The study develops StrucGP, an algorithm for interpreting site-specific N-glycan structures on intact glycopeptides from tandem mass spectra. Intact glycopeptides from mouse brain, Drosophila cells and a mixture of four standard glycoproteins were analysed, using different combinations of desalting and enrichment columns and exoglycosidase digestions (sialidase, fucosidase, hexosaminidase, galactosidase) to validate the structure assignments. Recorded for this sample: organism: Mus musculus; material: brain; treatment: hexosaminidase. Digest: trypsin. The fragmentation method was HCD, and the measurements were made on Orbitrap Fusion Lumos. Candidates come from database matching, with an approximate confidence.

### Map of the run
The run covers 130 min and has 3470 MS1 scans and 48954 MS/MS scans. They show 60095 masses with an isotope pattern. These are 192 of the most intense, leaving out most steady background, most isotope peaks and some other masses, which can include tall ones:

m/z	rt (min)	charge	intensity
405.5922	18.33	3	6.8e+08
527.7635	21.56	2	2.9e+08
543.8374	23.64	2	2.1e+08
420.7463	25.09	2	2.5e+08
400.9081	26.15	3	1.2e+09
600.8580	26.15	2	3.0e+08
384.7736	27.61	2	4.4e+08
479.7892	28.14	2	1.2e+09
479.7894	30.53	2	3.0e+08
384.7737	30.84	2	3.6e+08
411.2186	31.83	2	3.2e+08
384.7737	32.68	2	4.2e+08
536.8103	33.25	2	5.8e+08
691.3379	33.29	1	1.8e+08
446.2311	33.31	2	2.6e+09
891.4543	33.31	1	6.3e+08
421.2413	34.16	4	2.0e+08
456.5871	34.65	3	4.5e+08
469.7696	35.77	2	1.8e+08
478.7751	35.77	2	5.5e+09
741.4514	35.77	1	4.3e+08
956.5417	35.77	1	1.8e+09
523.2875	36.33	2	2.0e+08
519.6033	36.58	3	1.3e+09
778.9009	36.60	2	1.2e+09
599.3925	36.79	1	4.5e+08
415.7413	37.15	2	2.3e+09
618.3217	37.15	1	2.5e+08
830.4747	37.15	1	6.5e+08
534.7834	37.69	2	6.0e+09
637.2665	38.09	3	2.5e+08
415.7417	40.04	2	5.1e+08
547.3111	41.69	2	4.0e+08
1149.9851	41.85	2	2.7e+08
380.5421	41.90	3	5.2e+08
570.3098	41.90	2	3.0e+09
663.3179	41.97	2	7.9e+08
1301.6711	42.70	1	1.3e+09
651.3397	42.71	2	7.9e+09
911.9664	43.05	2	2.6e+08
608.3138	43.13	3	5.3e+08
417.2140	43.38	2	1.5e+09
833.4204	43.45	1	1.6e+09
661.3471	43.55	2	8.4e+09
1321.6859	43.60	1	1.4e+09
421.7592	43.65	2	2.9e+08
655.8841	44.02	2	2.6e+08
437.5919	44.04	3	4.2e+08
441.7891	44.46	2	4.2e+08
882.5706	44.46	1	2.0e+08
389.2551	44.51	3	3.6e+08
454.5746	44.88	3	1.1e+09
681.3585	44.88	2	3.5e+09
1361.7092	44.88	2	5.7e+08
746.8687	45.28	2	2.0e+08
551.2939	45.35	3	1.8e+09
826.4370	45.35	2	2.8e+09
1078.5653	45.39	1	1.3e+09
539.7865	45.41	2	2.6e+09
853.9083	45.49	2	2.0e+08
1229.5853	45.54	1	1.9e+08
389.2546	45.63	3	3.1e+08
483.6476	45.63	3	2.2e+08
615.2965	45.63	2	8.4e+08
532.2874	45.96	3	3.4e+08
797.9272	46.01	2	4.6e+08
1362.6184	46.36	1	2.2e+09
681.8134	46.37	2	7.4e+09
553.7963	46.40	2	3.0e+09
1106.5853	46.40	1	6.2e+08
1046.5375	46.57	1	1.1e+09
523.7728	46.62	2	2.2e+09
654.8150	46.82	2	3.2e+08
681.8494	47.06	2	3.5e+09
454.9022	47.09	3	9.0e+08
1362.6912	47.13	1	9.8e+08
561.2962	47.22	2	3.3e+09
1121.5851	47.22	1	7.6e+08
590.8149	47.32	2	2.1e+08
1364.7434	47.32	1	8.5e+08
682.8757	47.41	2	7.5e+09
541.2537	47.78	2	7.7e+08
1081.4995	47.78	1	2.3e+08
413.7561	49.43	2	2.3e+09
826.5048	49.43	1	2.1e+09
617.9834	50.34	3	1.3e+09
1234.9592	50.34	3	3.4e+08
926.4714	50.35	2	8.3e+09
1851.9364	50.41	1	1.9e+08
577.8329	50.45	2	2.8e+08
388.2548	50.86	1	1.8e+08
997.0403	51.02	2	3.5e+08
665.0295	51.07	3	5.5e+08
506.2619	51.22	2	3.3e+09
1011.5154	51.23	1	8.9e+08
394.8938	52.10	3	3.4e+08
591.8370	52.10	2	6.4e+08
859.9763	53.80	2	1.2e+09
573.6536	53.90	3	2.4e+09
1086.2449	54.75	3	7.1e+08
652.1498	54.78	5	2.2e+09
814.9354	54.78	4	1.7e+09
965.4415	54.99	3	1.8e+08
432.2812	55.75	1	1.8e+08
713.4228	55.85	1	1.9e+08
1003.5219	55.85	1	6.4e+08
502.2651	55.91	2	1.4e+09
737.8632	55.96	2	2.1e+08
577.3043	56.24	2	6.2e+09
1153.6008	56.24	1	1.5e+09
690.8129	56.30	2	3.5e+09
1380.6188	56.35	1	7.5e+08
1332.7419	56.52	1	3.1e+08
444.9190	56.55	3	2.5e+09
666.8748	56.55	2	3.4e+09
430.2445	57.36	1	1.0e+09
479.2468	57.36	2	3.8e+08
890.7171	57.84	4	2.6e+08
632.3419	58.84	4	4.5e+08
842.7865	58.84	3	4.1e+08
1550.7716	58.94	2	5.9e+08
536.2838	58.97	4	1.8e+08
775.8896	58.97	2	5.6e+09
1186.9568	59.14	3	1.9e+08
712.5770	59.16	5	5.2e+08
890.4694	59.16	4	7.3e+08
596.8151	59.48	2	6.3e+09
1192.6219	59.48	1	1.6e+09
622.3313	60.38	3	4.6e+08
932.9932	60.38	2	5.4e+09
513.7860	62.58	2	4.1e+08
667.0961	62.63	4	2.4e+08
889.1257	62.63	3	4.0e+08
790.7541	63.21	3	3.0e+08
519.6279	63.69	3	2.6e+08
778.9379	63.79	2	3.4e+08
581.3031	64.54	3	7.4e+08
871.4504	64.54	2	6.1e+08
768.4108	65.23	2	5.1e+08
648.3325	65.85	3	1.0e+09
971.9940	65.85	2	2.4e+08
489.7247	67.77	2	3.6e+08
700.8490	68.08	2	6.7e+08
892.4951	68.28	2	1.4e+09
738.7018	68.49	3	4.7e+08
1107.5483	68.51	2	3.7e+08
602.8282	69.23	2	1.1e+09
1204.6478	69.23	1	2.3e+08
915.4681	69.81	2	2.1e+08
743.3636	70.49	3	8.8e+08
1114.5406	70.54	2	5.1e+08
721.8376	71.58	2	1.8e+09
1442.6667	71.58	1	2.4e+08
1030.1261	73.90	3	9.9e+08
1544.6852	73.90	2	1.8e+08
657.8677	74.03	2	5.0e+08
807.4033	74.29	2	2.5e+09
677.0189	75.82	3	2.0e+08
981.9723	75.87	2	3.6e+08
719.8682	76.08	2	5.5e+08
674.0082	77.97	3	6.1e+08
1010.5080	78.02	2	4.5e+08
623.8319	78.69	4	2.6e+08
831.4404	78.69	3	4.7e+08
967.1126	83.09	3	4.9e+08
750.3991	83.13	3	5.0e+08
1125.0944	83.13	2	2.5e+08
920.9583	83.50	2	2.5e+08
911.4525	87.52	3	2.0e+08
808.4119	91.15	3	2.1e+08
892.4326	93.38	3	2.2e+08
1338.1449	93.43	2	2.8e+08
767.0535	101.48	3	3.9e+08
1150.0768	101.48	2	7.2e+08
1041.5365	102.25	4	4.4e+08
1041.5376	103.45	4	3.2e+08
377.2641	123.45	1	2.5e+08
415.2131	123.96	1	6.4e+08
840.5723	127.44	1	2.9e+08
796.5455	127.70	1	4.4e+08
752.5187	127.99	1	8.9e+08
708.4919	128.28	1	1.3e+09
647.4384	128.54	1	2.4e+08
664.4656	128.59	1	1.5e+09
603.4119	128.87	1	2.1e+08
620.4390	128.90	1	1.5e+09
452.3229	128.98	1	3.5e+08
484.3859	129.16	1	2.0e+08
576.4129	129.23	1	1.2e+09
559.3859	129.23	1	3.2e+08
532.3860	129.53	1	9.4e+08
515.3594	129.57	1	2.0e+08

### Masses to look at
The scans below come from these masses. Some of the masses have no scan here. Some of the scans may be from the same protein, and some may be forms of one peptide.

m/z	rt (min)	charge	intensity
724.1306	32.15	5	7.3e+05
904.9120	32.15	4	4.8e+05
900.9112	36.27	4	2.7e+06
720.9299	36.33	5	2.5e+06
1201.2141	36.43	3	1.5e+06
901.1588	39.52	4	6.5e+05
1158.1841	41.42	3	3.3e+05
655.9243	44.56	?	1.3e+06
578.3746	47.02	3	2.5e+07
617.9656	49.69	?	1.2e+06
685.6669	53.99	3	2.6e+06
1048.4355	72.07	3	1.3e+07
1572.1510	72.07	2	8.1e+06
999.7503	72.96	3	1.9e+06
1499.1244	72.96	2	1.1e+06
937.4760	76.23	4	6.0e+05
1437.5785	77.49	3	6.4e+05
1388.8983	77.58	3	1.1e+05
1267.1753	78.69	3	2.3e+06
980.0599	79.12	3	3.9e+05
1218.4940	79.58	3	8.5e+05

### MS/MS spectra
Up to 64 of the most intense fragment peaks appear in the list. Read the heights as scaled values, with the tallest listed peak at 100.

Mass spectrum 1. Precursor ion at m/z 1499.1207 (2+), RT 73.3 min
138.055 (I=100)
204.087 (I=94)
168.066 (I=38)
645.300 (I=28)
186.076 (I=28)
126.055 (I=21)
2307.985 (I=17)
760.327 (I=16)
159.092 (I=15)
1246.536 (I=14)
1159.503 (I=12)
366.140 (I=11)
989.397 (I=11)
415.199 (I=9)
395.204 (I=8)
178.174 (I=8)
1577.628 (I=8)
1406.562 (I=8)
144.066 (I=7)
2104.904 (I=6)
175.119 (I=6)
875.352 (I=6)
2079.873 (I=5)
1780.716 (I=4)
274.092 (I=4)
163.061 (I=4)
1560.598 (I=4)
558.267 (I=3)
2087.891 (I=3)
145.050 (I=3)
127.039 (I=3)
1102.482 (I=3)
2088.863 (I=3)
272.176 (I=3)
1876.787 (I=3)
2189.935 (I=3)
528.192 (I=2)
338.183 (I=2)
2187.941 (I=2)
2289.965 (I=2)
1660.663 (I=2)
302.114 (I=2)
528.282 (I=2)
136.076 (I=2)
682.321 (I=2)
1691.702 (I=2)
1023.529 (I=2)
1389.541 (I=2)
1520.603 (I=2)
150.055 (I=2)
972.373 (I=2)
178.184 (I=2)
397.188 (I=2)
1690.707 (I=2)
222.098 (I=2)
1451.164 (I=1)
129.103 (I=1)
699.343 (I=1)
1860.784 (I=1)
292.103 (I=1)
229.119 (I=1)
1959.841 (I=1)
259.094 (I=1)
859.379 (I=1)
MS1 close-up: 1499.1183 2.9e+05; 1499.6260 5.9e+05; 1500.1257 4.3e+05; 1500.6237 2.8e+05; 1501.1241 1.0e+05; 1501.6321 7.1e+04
Peak labels: 136.076 [imm. Y], 138.055 [HexNAc fragment oxonium], 144.066 [HexNAc fragment oxonium], 159.092 [imm. W], 168.066 [HexNAc-2H2O oxonium], 175.119 [y(1)], 186.076 [HexNAc-H2O oxonium], 204.087 [HexNAc oxonium], 229.119 [b(2)], 302.114 [internal-DW], 338.183 [y(2)], 366.140 [HexHexNAc oxonium], 395.204 [y(3)], 397.188 [b(3)-H2O], 415.199 [b(3)], 528.192 [Hex2HexNAc oxonium], 528.282 [b(4)], 558.267 [y(4)], 645.300 [y(5)], 682.321 [b(6)-NH3], 699.343 [b(6)], 760.327 [y(6)], 859.379 [b(7)], 875.352 [y(7)], 972.373 [y(8)-NH3], 989.397 [y(8)], 1102.482 [y(9)], 1159.503 [y(10)], 1246.536 [y(11)], 1389.541 [y(12)-NH3], 1406.562 [y(12)], 1520.603 [y(13)], 1560.598 [y(14)-NH3], 1577.628 [y(14)], 1690.707 [y(15)], 1691.702 [y(15) M+1], 1876.787 [y(16)], 2104.904 [Y0], 2307.985 [Y1]
Assignment: LDWLGNC(cam)SGLNDDSYGYR plus an N-glycan near 892 Da; its composition is open, probability 0.90

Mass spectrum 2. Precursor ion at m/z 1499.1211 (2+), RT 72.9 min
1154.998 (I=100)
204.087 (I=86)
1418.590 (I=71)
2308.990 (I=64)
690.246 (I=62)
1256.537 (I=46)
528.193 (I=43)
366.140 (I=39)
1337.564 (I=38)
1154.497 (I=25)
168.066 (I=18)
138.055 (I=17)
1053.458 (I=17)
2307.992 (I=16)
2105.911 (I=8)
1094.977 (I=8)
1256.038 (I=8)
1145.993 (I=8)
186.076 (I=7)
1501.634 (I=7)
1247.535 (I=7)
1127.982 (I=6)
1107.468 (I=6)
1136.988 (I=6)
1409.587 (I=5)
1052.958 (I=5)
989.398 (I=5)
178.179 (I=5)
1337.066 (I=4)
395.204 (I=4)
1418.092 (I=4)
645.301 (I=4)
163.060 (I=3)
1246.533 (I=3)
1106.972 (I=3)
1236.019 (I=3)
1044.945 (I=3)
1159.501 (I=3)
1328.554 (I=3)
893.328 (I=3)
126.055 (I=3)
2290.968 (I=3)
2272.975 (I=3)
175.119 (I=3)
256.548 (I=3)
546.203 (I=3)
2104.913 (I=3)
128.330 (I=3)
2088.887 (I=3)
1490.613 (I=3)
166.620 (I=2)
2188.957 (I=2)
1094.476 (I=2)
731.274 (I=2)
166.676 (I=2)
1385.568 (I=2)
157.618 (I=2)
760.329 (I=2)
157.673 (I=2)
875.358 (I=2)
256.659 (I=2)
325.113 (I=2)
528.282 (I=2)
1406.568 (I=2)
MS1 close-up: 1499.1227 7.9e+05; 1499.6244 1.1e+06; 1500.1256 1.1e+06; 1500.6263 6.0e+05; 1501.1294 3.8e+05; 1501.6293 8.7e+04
Peak labels: 138.055 [HexNAc fragment oxonium], 168.066 [HexNAc-2H2O oxonium], 175.119 [y(1)], 186.076 [HexNAc-H2O oxonium], 204.087 [HexNAc oxonium], 366.140 [HexHexNAc oxonium], 395.204 [y(3)], 528.193 [Hex2HexNAc oxonium], 528.282 [b(4)], 645.301 [y(5)], 760.329 [y(6)], 875.358 [y(7)], 989.398 [y(8)], 1052.958 [Y0++], 1154.497 [Y1++], 1159.501 [y(10)], 1246.533 [y(11)], 1256.038 [Y2++], 1328.554 [b(12)-NH3], 1337.066 [Y3++], 1406.568 [y(12)], 1418.092 [Y4++], 2104.913 [Y0], 2307.992 [Y1]
Assignment: LDWLGN(HexNAc2Hex3)C(cam)SGLNDDSYGYR, probability 0.90

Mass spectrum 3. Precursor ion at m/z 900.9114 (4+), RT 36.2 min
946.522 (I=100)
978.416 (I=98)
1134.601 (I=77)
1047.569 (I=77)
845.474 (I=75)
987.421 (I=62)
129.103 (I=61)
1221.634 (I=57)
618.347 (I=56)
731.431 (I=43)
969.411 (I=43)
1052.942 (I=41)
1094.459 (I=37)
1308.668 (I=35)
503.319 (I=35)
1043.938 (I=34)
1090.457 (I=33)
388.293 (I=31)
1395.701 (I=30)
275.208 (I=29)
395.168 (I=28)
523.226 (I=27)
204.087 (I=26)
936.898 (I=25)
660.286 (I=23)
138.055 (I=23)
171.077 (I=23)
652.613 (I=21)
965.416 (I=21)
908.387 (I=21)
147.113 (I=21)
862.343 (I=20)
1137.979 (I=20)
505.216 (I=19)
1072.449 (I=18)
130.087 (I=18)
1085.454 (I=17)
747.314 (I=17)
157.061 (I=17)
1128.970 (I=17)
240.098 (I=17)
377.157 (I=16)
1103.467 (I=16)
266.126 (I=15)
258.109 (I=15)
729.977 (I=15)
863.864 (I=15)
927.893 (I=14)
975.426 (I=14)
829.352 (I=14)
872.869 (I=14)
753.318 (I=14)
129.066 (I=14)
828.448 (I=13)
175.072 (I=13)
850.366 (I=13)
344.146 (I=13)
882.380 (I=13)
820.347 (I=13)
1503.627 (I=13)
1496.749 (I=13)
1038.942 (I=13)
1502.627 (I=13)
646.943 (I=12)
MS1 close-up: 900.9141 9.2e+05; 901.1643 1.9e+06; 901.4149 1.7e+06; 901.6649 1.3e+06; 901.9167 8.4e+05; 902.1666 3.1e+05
Peak labels: 129.066 [internal-AG], 129.103 [y(1)-H2O], 130.087 [y(1)-NH3], 147.113 [y(1)], 157.061 [internal-SS-H2O], 175.072 [internal-SS], 240.098 [b(2)-H2O], 258.109 [b(2)], 266.126 [internal-QH], 275.208 [y(2)], 344.146 [internal-DLD], 377.157 [b(3)-H2O], 388.293 [y(3)], 395.168 [b(3)], 503.319 [y(4)], 505.216 [b(4)-H2O], 523.226 [b(4)], 618.347 [y(5)], 660.286 [b(5)], 731.431 [y(6)], 747.314 [b(6)], 820.347 [b(14)-H2O++], 828.448 [y(7)-NH3], 829.352 [b(14)++], 845.474 [y(7)], 862.343 [b(7)], 863.864 [b(15)-H2O++], 872.869 [b(15)++], 908.387 [b(16)++], 927.893 [b(17)-H2O++], 936.898 [b(17)++], 946.522 [y(8)], 975.426 [b(8)], 978.416 [b(18)-H2O++], 987.421 [b(18)++], 1043.938 [b(19)-H2O++], 1047.569 [y(9)], 1052.942 [b(19)++], 1072.449 [b(9)-H2O], 1090.457 [b(9)], 1094.459 [b(20)-H2O++], 1103.467 [b(20)++], 1134.601 [y(10)], 1137.979 [b(21)-H2O++], 1221.634 [y(11)], 1308.668 [y(12)], 1395.701 [y(13)], 1496.749 [y(14)], 1502.627 [b(13)-H2O], 1503.627 [b(13)-H2O M+1]
Assignment: EQHQHSDLDSNQTHSAGTMTSSSSTTNIDDLKK, probability 0.99

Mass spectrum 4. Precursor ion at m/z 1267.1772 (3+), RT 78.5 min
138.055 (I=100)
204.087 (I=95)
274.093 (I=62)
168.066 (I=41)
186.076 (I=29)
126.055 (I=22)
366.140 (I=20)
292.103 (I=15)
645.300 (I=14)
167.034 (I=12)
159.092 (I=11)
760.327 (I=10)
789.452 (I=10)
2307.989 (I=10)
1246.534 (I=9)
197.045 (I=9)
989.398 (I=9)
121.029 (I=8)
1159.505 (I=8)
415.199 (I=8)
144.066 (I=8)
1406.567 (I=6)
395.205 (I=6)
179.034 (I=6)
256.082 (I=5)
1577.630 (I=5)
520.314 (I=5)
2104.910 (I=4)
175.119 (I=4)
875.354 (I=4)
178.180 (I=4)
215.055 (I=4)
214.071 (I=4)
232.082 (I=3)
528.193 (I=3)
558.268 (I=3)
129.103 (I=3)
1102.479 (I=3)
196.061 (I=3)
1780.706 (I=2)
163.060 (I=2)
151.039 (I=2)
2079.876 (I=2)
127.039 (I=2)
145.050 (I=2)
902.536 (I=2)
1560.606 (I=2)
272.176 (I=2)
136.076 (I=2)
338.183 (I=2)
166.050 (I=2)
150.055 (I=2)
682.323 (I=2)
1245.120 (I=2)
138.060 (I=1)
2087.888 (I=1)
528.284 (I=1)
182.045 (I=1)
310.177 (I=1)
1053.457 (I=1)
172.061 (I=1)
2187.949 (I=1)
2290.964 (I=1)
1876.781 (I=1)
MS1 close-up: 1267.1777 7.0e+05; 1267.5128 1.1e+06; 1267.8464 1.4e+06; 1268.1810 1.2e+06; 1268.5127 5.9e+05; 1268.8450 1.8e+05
Peak labels: 136.076 [imm. Y], 138.055 [HexNAc fragment oxonium], 144.066 [HexNAc fragment oxonium], 159.092 [imm. W], 168.066 [HexNAc-2H2O oxonium], 175.119 [y(1)], 186.076 [HexNAc-H2O oxonium], 204.087 [HexNAc oxonium], 274.093 [NeuAc-H2O oxonium], 292.103 [NeuAc oxonium], 338.183 [y(2)], 366.140 [HexHexNAc oxonium], 395.205 [y(3)], 415.199 [b(3)], 528.193 [Hex2HexNAc oxonium], 528.284 [b(4)], 558.268 [y(4)], 645.300 [y(5)], 682.323 [b(6)-NH3], 760.327 [y(6)], 875.354 [y(7)], 989.398 [y(8)], 1102.479 [y(9)], 1159.505 [y(10)], 1246.534 [y(11)], 1406.567 [y(12)], 1560.606 [y(14)-NH3], 1577.630 [y(14)], 1876.781 [y(16)], 2104.910 [Y0], 2307.989 [Y1]
Assignment: LDWLGN(HexNAc3Hex4Fuc1NeuAc1)C(cam)SGLNDDSYGYR, probability 0.90

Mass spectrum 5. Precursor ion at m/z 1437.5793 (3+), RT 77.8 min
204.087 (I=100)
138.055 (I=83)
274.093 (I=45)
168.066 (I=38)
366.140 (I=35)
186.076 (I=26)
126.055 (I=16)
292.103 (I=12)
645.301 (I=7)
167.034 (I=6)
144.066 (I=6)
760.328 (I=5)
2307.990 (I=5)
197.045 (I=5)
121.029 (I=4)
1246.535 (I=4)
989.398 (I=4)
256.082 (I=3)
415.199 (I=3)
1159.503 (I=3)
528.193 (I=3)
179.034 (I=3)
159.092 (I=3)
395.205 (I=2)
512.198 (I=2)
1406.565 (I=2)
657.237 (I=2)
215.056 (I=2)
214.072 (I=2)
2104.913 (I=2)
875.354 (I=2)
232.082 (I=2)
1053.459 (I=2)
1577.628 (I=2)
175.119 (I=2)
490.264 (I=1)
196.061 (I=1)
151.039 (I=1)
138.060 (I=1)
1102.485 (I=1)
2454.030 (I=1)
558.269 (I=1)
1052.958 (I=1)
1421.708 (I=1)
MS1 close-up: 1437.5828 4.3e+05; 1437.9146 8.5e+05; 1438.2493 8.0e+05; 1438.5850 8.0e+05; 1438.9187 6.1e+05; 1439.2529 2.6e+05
Peak labels: 138.055 [HexNAc fragment oxonium], 144.066 [HexNAc fragment oxonium], 159.092 [imm. W], 168.066 [HexNAc-2H2O oxonium], 175.119 [y(1)], 186.076 [HexNAc-H2O oxonium], 204.087 [HexNAc oxonium], 274.093 [NeuAc-H2O oxonium], 292.103 [NeuAc oxonium], 366.140 [HexHexNAc oxonium], 395.205 [y(3)], 415.199 [b(3)], 512.198 [HexHexNAcFuc oxonium], 528.193 [Hex2HexNAc oxonium], 558.269 [y(4)], 645.301 [y(5)], 657.237 [HexHexNAcNeuAc oxonium], 760.328 [y(6)], 875.354 [y(7)], 989.398 [y(8)], 1052.958 [Y0++], 1053.459 [Y0++ M+1], 1102.485 [y(9)], 1159.503 [y(10)], 1246.535 [y(11)], 1406.565 [y(12)], 1577.628 [y(14)], 2104.913 [Y0], 2307.990 [Y1], 2454.030 [Y1+Fuc]
Assignment: LDWLGNC(cam)SGLNDDSYGYR carrying about 2206 Da of N-glycan of unsettled composition, probability 0.90

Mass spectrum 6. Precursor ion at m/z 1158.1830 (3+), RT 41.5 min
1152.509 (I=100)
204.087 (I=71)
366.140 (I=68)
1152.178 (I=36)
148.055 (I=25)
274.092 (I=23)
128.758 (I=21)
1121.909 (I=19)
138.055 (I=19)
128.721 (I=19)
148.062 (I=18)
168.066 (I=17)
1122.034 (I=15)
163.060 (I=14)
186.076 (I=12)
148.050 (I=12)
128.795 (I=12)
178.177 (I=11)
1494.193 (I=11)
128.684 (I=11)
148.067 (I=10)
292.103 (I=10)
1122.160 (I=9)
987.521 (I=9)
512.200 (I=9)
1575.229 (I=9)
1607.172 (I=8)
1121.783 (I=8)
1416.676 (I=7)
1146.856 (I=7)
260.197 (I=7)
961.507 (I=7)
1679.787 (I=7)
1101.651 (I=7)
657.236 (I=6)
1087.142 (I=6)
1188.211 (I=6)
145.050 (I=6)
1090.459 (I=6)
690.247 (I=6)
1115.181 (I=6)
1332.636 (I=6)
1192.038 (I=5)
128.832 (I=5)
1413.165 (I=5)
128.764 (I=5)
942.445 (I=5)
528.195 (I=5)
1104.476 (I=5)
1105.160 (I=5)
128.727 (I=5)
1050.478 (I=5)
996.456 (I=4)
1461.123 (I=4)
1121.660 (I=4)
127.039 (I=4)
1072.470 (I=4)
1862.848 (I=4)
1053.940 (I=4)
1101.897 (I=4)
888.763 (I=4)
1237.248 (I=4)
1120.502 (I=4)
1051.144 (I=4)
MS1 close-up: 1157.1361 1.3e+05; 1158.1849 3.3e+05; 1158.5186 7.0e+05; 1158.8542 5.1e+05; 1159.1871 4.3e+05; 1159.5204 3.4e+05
Peak labels: 260.197 [y(2)], 1072.470 [y(30)+++], 1090.459 [b(9)], 1152.178 [precursor-H2O+++], 1152.509 [precursor-NH3+++], 1192.038 [y(23)++], 1607.172 [b(30)++]
Assignment: EQHQHSDLDSNQTHSAGTMTSSSSTTNIDDLK, probability 0.60

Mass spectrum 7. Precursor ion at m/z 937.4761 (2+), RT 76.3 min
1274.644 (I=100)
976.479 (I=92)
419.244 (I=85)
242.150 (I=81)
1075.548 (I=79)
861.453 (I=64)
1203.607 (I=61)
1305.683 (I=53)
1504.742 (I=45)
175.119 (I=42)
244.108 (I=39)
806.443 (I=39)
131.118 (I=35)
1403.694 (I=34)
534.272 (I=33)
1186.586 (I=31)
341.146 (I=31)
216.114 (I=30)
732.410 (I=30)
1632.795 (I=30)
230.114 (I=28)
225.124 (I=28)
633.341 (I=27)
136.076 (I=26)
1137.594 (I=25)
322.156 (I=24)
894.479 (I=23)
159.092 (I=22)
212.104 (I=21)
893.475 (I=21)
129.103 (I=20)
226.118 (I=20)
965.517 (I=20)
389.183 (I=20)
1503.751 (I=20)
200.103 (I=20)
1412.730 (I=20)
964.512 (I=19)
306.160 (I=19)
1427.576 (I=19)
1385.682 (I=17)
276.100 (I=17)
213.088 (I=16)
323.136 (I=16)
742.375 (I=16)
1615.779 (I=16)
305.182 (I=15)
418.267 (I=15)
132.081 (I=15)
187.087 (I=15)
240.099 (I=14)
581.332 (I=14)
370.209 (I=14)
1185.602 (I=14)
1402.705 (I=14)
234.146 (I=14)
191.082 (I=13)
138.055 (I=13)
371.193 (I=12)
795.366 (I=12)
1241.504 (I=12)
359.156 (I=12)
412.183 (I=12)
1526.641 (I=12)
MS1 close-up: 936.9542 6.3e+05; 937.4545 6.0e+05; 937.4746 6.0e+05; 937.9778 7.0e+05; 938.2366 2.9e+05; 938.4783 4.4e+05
Peak labels: 175.119 [y(1)], 200.103 [internal-QA], 212.104 [internal-TQ-H2O], 225.124 [b(2)-NH3], 230.114 [internal-TQ], 242.150 [b(2)], 306.160 [y(2)], 341.146 [internal-QQ(deam)T-H2O], 359.156 [internal-QQ(deam)T], 371.193 [b(3)], 419.244 [y(3)], 534.272 [y(4)], 633.341 [y(5)], 732.410 [y(6)], 861.453 [y(7)], 976.479 [y(8)], 1075.548 [y(9)], 1185.602 [y(10)-H2O], 1186.586 [y(10)-NH3], 1203.607 [y(10)], 1274.644 [y(11)], 1385.682 [y(12)-NH3], 1402.705 [y(12)], 1503.751 [y(13)], 1615.779 [y(14)-NH3], 1632.795 [y(14)]
Assignment: LQQ(deam)TQAQVDEVVDIMR, probability 0.55; LQQTQ(deam)AQVDEVVDIMR, probability 0.35

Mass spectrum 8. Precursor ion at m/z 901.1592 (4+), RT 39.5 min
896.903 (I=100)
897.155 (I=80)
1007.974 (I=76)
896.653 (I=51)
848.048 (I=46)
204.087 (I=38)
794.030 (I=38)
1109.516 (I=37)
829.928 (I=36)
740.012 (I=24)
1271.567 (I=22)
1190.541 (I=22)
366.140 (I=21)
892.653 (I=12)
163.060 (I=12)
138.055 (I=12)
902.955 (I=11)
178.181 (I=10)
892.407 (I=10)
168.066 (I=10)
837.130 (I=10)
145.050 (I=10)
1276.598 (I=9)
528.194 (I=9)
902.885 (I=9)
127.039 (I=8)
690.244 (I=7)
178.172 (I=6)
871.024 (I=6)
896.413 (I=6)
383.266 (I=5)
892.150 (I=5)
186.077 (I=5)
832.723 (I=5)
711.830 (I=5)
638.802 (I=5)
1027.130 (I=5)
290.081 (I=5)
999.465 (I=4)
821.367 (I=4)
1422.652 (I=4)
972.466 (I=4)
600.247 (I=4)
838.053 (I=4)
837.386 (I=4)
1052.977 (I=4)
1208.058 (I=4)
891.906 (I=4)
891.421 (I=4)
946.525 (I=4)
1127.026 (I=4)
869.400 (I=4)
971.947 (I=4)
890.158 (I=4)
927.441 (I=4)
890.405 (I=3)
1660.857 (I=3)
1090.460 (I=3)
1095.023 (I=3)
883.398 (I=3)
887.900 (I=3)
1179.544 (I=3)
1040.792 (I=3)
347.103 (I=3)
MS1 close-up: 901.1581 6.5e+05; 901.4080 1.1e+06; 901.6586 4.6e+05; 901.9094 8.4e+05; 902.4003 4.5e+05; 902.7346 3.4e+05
Peak labels: nothing assigned
Assignment: unidentified

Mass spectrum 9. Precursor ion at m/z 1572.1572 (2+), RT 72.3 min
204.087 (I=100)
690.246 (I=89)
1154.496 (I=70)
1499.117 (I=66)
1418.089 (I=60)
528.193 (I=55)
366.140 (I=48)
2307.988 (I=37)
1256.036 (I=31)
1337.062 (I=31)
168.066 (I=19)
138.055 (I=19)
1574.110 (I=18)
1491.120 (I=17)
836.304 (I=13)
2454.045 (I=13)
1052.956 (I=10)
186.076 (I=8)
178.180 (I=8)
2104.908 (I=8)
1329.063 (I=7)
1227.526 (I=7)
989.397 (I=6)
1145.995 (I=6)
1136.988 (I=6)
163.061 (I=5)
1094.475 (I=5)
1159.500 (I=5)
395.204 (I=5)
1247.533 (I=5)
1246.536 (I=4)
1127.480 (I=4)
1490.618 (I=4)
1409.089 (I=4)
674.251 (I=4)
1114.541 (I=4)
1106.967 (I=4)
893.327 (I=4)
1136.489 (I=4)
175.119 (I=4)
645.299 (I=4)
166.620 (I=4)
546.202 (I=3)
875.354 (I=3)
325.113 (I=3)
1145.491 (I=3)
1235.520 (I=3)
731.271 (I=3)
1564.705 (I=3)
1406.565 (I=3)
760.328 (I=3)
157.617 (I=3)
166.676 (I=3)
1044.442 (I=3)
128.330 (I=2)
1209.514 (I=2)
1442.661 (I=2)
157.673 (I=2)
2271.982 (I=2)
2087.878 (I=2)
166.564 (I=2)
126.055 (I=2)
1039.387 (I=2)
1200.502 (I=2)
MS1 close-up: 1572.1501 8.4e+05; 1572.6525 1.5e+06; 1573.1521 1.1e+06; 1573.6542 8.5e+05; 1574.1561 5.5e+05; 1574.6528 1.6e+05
Peak labels: 138.055 [HexNAc fragment oxonium], 168.066 [HexNAc-2H2O oxonium], 175.119 [y(1)], 186.076 [HexNAc-H2O oxonium], 204.087 [HexNAc oxonium], 366.140 [HexHexNAc oxonium], 395.204 [y(3)], 528.193 [Hex2HexNAc oxonium], 645.299 [y(5)], 760.328 [y(6)], 875.354 [y(7)], 989.397 [y(8)], 1052.956 [Y0++], 1154.496 [Y1++], 1159.500 [y(10)], 1227.526 [Y1+Fuc++], 1246.536 [y(11)], 1247.533 [y(11) M+1], 1256.036 [Y2++], 1329.063 [Y2+Fuc++], 1337.062 [Y3++], 1406.565 [y(12)], 1418.089 [Y4++], 1499.117 [Y5++], 2104.908 [Y0], 2307.988 [Y1], 2454.045 [Y1+Fuc]
Assignment: LDWLGNC(cam)SGLNDDSYGYR carrying about 1038 Da of N-glycan of unsettled composition, probability 0.90

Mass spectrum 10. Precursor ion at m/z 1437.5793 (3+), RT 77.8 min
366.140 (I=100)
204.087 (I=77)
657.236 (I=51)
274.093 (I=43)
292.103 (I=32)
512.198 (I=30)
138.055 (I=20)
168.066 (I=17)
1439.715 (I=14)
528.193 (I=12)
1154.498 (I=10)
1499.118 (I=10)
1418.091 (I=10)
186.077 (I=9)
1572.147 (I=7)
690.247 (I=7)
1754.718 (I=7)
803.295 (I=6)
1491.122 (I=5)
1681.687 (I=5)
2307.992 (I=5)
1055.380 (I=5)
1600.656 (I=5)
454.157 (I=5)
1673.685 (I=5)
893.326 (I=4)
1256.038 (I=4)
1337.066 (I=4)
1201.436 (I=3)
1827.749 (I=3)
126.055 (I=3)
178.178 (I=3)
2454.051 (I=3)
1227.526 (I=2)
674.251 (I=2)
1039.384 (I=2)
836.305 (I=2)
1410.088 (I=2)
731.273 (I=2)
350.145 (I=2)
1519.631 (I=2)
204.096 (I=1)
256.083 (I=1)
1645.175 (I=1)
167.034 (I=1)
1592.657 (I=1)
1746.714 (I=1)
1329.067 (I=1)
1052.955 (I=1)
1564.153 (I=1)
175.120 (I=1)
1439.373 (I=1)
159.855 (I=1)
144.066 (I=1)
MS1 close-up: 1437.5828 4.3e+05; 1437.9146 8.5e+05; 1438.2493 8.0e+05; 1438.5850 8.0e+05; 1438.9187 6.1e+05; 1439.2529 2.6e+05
Peak labels: nothing assigned
Assignment: unknown

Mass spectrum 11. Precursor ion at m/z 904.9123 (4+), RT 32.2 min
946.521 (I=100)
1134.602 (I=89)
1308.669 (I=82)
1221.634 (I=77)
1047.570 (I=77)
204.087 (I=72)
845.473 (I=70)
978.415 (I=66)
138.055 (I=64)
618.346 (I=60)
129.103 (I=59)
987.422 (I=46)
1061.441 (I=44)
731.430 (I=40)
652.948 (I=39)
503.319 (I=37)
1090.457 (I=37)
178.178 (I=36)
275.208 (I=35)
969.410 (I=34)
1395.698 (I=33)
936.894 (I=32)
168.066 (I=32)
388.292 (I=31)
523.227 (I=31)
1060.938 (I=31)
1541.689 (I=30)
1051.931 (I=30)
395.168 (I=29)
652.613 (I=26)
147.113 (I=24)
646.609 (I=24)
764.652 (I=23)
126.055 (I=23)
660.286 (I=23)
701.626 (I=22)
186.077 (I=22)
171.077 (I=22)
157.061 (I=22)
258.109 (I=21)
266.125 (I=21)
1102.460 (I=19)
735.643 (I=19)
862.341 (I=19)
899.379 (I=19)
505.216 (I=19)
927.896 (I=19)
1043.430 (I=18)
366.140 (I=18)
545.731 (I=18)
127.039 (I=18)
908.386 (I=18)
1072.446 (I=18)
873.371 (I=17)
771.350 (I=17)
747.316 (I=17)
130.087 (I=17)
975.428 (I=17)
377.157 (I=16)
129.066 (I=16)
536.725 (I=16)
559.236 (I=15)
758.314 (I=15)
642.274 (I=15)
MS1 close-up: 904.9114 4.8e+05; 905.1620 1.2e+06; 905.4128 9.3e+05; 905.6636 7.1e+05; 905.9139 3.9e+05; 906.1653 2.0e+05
Relative to scan 3, the neutral mass is about 16.00 Da heavier. Recurring here: that scan's y(6), y(7), y(8), y(9), y(10), y(11), y(12) and y(13). Moved by the same mass, divided by the ion's charge: that scan's b(19)++ to 1060.938.
Peak labels: 129.066 [internal-AG], 129.103 [y(1)-H2O], 130.087 [y(1)-NH3], 147.113 [y(1)], 258.109 [b(2)], 266.125 [internal-QH], 275.208 [y(2)], 377.157 [b(3)-H2O], 388.292 [y(3)], 395.168 [b(3)], 503.319 [y(4)], 505.216 [b(4)-H2O], 523.227 [b(4)], 536.725 [b(9)-H2O++], 545.731 [b(9)++], 618.346 [y(5)], 642.274 [b(5)-H2O], 660.286 [b(5)], 731.430 [y(6)], 747.316 [b(6)], 845.473 [y(7)], 862.341 [b(7)], 899.379 [b(16)-H2O++], 908.386 [b(16)++], 927.896 [b(17)-H2O++], 936.894 [b(17)++], 946.521 [y(8)], 975.428 [b(8)], 978.415 [b(18)-H2O++], 987.422 [b(18)++], 1047.570 [y(9)], 1051.931 [b(19)-H2O++], 1060.938 [b(19)++], 1061.441 [b(19)++ M+1], 1072.446 [b(9)-H2O], 1090.457 [b(9)], 1102.460 [b(20)-H2O++], 1134.602 [y(10)], 1221.634 [y(11)], 1308.669 [y(12)], 1395.698 [y(13)]
Assignment: EQHQHSDLDSNQTHSAGTM(ox)TSSSSTTNIDDLKK, probability 0.99

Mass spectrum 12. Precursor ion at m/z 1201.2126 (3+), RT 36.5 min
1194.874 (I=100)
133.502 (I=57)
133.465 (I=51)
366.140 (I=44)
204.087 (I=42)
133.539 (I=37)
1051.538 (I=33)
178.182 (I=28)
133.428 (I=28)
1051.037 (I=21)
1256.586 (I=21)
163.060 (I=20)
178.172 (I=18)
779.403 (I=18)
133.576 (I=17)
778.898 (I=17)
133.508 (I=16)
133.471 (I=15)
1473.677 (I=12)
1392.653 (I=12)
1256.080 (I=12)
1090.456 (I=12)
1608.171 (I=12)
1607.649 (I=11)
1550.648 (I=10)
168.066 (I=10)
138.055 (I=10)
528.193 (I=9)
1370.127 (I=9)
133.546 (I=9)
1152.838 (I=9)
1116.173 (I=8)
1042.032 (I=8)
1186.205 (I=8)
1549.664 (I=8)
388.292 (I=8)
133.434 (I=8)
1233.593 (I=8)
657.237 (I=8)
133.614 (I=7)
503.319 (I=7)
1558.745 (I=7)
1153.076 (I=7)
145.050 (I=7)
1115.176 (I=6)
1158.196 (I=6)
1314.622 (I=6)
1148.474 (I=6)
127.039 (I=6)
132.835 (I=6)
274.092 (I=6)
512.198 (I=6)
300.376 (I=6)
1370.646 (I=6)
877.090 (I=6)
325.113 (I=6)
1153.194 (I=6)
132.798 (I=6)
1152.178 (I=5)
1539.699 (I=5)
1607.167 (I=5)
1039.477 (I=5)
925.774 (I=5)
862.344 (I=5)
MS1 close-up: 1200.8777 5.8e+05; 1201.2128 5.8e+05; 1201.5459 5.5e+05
Peak labels: 388.292 [y(3)], 503.319 [y(4)], 862.344 [b(7)], 1090.456 [b(9)], 1115.176 [y(31)+++], 1194.874 [precursor-H2O+++], 1256.080 [y(24)++], 1256.586 [y(24)++ M+1], 1539.699 [y(29)++], 1549.664 [b(29)++], 1607.167 [b(30)++]
Assignment: EQHQHSDLDSNQTHSAGTMTSSSSTTNIDDLKK via the M+1 peak, probability 0.55

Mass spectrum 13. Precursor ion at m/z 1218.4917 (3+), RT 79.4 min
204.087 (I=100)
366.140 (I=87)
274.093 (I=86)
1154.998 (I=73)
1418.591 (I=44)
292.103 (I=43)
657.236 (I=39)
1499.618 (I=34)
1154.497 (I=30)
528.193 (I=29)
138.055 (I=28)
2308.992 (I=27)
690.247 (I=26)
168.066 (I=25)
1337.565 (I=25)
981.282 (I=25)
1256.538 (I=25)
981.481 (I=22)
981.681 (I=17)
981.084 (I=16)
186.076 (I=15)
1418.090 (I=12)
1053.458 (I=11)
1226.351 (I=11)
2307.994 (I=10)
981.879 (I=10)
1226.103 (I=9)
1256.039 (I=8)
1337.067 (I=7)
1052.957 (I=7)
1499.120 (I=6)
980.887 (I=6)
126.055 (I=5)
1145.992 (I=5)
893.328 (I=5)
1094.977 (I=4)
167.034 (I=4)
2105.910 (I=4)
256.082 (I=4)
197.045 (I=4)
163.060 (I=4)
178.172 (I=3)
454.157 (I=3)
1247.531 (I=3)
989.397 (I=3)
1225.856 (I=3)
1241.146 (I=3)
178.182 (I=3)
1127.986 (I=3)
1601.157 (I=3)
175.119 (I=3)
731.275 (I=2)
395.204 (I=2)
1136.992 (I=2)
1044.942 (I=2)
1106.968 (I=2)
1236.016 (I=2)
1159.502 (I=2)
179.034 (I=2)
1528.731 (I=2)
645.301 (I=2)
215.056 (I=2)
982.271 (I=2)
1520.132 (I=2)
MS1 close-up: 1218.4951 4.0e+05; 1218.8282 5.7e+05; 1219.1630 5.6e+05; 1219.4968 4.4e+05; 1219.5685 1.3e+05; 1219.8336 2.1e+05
Peak labels: 138.055 [HexNAc fragment oxonium], 168.066 [HexNAc-2H2O oxonium], 175.119 [y(1)], 186.076 [HexNAc-H2O oxonium], 204.087 [HexNAc oxonium], 274.093 [NeuAc-H2O oxonium], 292.103 [NeuAc oxonium], 366.140 [HexHexNAc oxonium], 395.204 [y(3)], 528.193 [Hex2HexNAc oxonium], 645.301 [y(5)], 657.236 [HexHexNAcNeuAc oxonium], 989.397 [y(8)], 1052.957 [Y0++], 1053.458 [Y0++ M+1], 1154.497 [Y1++], 1154.998 [Y1++ M+1], 1159.502 [y(10)], 1256.039 [Y2++], 1256.538 [Y2++ M+1], 1337.067 [Y3++], 1418.090 [Y4++], 1499.120 [Y5++], 2307.994 [Y1], 2308.992 [Y1 M+1]
Assignment: LDWLGNC(cam)SGLNDDSYGYR with an N-glycan of about 1549 Da, composition not settled, probability 0.90

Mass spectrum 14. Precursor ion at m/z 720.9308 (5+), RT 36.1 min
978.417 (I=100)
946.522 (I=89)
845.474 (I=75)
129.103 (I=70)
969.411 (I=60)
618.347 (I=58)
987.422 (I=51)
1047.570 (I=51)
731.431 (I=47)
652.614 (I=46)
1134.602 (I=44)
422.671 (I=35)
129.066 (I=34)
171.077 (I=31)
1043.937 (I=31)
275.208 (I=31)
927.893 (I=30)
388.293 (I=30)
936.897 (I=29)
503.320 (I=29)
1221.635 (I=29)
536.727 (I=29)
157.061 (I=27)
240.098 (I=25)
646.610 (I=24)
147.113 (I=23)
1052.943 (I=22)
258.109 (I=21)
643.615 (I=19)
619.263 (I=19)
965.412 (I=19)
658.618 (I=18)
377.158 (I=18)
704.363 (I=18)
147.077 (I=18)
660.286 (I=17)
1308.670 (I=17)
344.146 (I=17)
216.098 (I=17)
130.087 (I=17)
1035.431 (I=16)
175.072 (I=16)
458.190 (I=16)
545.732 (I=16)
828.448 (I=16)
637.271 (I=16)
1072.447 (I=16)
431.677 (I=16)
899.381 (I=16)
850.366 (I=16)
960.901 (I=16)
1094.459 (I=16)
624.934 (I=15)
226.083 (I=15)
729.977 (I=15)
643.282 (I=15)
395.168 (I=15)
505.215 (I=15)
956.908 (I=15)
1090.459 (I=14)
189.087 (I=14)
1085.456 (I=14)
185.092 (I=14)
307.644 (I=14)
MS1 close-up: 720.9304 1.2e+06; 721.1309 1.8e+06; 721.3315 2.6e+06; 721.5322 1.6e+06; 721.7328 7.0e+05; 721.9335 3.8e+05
Same neutral mass as scan 3, in a different charge state and at about the same time. Recurring here: scan 3's y(5), y(6), y(7), y(8), y(9), y(10), y(11) and y(12).
Peak labels: 129.066 [internal-AG], 129.103 [y(1)-H2O], 130.087 [y(1)-NH3], 147.077 [internal-SS-CO], 147.113 [y(1)], 157.061 [internal-SS-H2O], 171.077 [internal-TS-H2O], 175.072 [internal-SS], 189.087 [internal-TS], 216.098 [internal-TN], 240.098 [b(2)-H2O], 258.109 [b(2)], 275.208 [y(2)], 344.146 [internal-DLD], 377.158 [b(3)-H2O], 388.293 [y(3)], 395.168 [b(3)], 422.671 [b(7)-H2O++], 431.677 [b(7)++], 458.190 [internal-NIDD], 503.320 [y(4)], 505.215 [b(4)-H2O], 536.727 [b(9)-H2O++], 545.732 [b(9)++], 618.347 [y(5)], 624.934 [b(17)+++], 637.271 [b(11)-H2O++], 658.618 [b(18)+++], 660.286 [b(5)], 731.431 [y(6)], 828.448 [y(7)-NH3], 845.474 [y(7)], 899.381 [b(16)-H2O++], 927.893 [b(17)-H2O++], 936.897 [b(17)++], 946.522 [y(8)], 978.417 [b(18)-H2O++], 987.422 [b(18)++], 1043.937 [b(19)-H2O++], 1047.570 [y(9)], 1052.943 [b(19)++], 1072.447 [b(9)-H2O], 1090.459 [b(9)], 1094.459 [b(20)-H2O++], 1134.602 [y(10)], 1221.635 [y(11)], 1308.670 [y(12)]
Assignment: EQHQHSDLDSNQTHSAGTMTSSSSTTNIDDLKK, probability 0.99

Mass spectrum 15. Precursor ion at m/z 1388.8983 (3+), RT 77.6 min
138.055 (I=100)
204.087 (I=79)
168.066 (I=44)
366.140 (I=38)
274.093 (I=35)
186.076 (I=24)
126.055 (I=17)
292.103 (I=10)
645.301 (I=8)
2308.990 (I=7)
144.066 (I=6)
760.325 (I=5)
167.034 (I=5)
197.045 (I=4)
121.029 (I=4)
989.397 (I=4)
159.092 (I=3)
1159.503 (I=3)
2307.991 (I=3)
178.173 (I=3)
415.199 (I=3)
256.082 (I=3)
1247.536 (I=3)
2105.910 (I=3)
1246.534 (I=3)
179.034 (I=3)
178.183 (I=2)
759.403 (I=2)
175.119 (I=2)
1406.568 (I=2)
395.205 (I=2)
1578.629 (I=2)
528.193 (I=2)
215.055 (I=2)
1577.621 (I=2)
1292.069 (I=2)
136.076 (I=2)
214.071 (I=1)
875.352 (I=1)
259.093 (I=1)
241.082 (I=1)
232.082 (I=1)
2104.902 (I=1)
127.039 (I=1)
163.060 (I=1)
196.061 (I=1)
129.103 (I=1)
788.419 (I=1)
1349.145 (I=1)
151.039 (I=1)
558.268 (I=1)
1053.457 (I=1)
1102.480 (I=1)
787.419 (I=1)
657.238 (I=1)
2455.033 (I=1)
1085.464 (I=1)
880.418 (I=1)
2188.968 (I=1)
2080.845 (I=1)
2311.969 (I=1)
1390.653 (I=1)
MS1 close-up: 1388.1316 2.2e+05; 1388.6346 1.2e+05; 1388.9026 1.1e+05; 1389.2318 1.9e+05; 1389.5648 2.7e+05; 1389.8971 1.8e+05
Peak labels: 136.076 [imm. Y], 138.055 [HexNAc fragment oxonium], 144.066 [HexNAc fragment oxonium], 159.092 [imm. W], 168.066 [HexNAc-2H2O oxonium], 175.119 [y(1)], 186.076 [HexNAc-H2O oxonium], 204.087 [HexNAc oxonium], 274.093 [NeuAc-H2O oxonium], 292.103 [NeuAc oxonium], 366.140 [HexHexNAc oxonium], 395.205 [y(3)], 415.199 [b(3)], 528.193 [Hex2HexNAc oxonium], 558.268 [y(4)], 645.301 [y(5)], 657.238 [HexHexNAcNeuAc oxonium], 760.325 [y(6)], 875.352 [y(7)], 989.397 [y(8)], 1085.464 [y(9)-NH3], 1102.480 [y(9)], 1159.503 [y(10)], 1246.534 [y(11)], 1247.536 [y(11) M+1], 1406.568 [y(12)], 1577.621 [y(14)], 1578.629 [y(14) M+1], 2104.902 [Y0], 2105.910 [Y0 M+1], 2307.991 [Y1], 2308.990 [Y1 M+1]
Assignment: LDWLGNC(cam)SGLNDDSYGYR plus an N-glycan near 2060 Da; its composition is open, probability 0.90

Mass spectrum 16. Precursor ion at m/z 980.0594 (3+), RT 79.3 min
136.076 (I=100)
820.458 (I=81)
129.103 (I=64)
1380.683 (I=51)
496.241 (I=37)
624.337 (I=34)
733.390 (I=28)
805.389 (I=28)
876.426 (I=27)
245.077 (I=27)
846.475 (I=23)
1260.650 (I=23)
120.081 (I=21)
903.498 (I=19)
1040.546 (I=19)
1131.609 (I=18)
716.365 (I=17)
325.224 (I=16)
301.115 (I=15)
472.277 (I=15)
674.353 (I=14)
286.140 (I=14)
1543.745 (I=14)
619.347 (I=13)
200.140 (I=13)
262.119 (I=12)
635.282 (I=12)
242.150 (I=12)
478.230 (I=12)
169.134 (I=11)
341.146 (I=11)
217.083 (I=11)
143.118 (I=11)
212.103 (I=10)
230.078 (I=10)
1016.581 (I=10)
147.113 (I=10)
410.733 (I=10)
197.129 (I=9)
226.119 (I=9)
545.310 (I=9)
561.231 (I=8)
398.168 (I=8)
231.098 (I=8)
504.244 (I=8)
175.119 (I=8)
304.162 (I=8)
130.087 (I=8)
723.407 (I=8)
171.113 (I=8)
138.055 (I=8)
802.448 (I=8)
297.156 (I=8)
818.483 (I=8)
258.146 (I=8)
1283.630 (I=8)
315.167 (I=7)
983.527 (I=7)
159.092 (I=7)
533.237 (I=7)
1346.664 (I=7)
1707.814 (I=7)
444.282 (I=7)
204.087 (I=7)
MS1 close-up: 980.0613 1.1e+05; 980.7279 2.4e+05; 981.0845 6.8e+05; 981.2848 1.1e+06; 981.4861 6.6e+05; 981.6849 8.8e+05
Peak labels: 175.119 [y(1)], 217.083 [a(2)], 245.077 [b(2)], 304.162 [y(2)], 504.244 [y(4)], 635.282 [y(5)], 805.389 [y(7)], 876.426 [y(8)]
Assignment: EDIGDEDEGEEDEEEDNLAGIMAEER, probability 0.90

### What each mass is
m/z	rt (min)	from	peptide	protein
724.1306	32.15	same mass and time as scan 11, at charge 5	EQHQHSDLDSNQTHSAGTM(ox)TSSSSTTNIDDLKK	Ckap5
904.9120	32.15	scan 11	EQHQHSDLDSNQTHSAGTM(ox)TSSSSTTNIDDLKK	Ckap5
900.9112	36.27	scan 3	EQHQHSDLDSNQTHSAGTMTSSSSTTNIDDLKK	Ckap5
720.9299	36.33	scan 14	EQHQHSDLDSNQTHSAGTMTSSSSTTNIDDLKK	Ckap5
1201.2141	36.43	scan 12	EQHQHSDLDSNQTHSAGTMTSSSSTTNIDDLKK via the M+1 peak (uncertain)	Ckap5, if the peptide is right
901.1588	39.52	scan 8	unknown	-
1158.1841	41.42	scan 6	EQHQHSDLDSNQTHSAGTMTSSSSTTNIDDLK (uncertain)	Ckap5, if the peptide is right
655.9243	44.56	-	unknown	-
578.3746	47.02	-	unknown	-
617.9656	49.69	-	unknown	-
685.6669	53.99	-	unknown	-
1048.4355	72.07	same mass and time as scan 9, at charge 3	LDWLGNC(cam)SGLNDDSYGYR plus an N-glycan near 1038 Da; its composition is open	Atp1b1
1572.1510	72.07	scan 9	LDWLGNC(cam)SGLNDDSYGYR with an N-glycan of about 1038 Da, composition not settled	Atp1b1
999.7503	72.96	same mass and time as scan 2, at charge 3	LDWLGN(HexNAc2Hex3)C(cam)SGLNDDSYGYR	Atp1b1
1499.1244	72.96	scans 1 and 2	LDWLGNC(cam)SGLNDDSYGYR, glycosylated (about 892 Da of glycan, composition uncertain)	Atp1b1
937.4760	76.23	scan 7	LQQ(deam)TQAQVDEVVDIMR (site uncertain)	Vamp2
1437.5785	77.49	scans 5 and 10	LDWLGNC(cam)SGLNDDSYGYR with an N-glycan of about 2206 Da, composition not settled	Atp1b1
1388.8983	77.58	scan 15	LDWLGNC(cam)SGLNDDSYGYR carrying about 2060 Da of N-glycan of unsettled composition	Atp1b1
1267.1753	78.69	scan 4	LDWLGN(HexNAc3Hex4Fuc1NeuAc1)C(cam)SGLNDDSYGYR	Atp1b1
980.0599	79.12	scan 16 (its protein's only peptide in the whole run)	EDIGDEDEGEEDEEEDNLAGIMAEER	Tmx4 (rests on one peptide)
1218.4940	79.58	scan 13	LDWLGNC(cam)SGLNDDSYGYR plus an N-glycan near 1549 Da; its composition is open	Atp1b1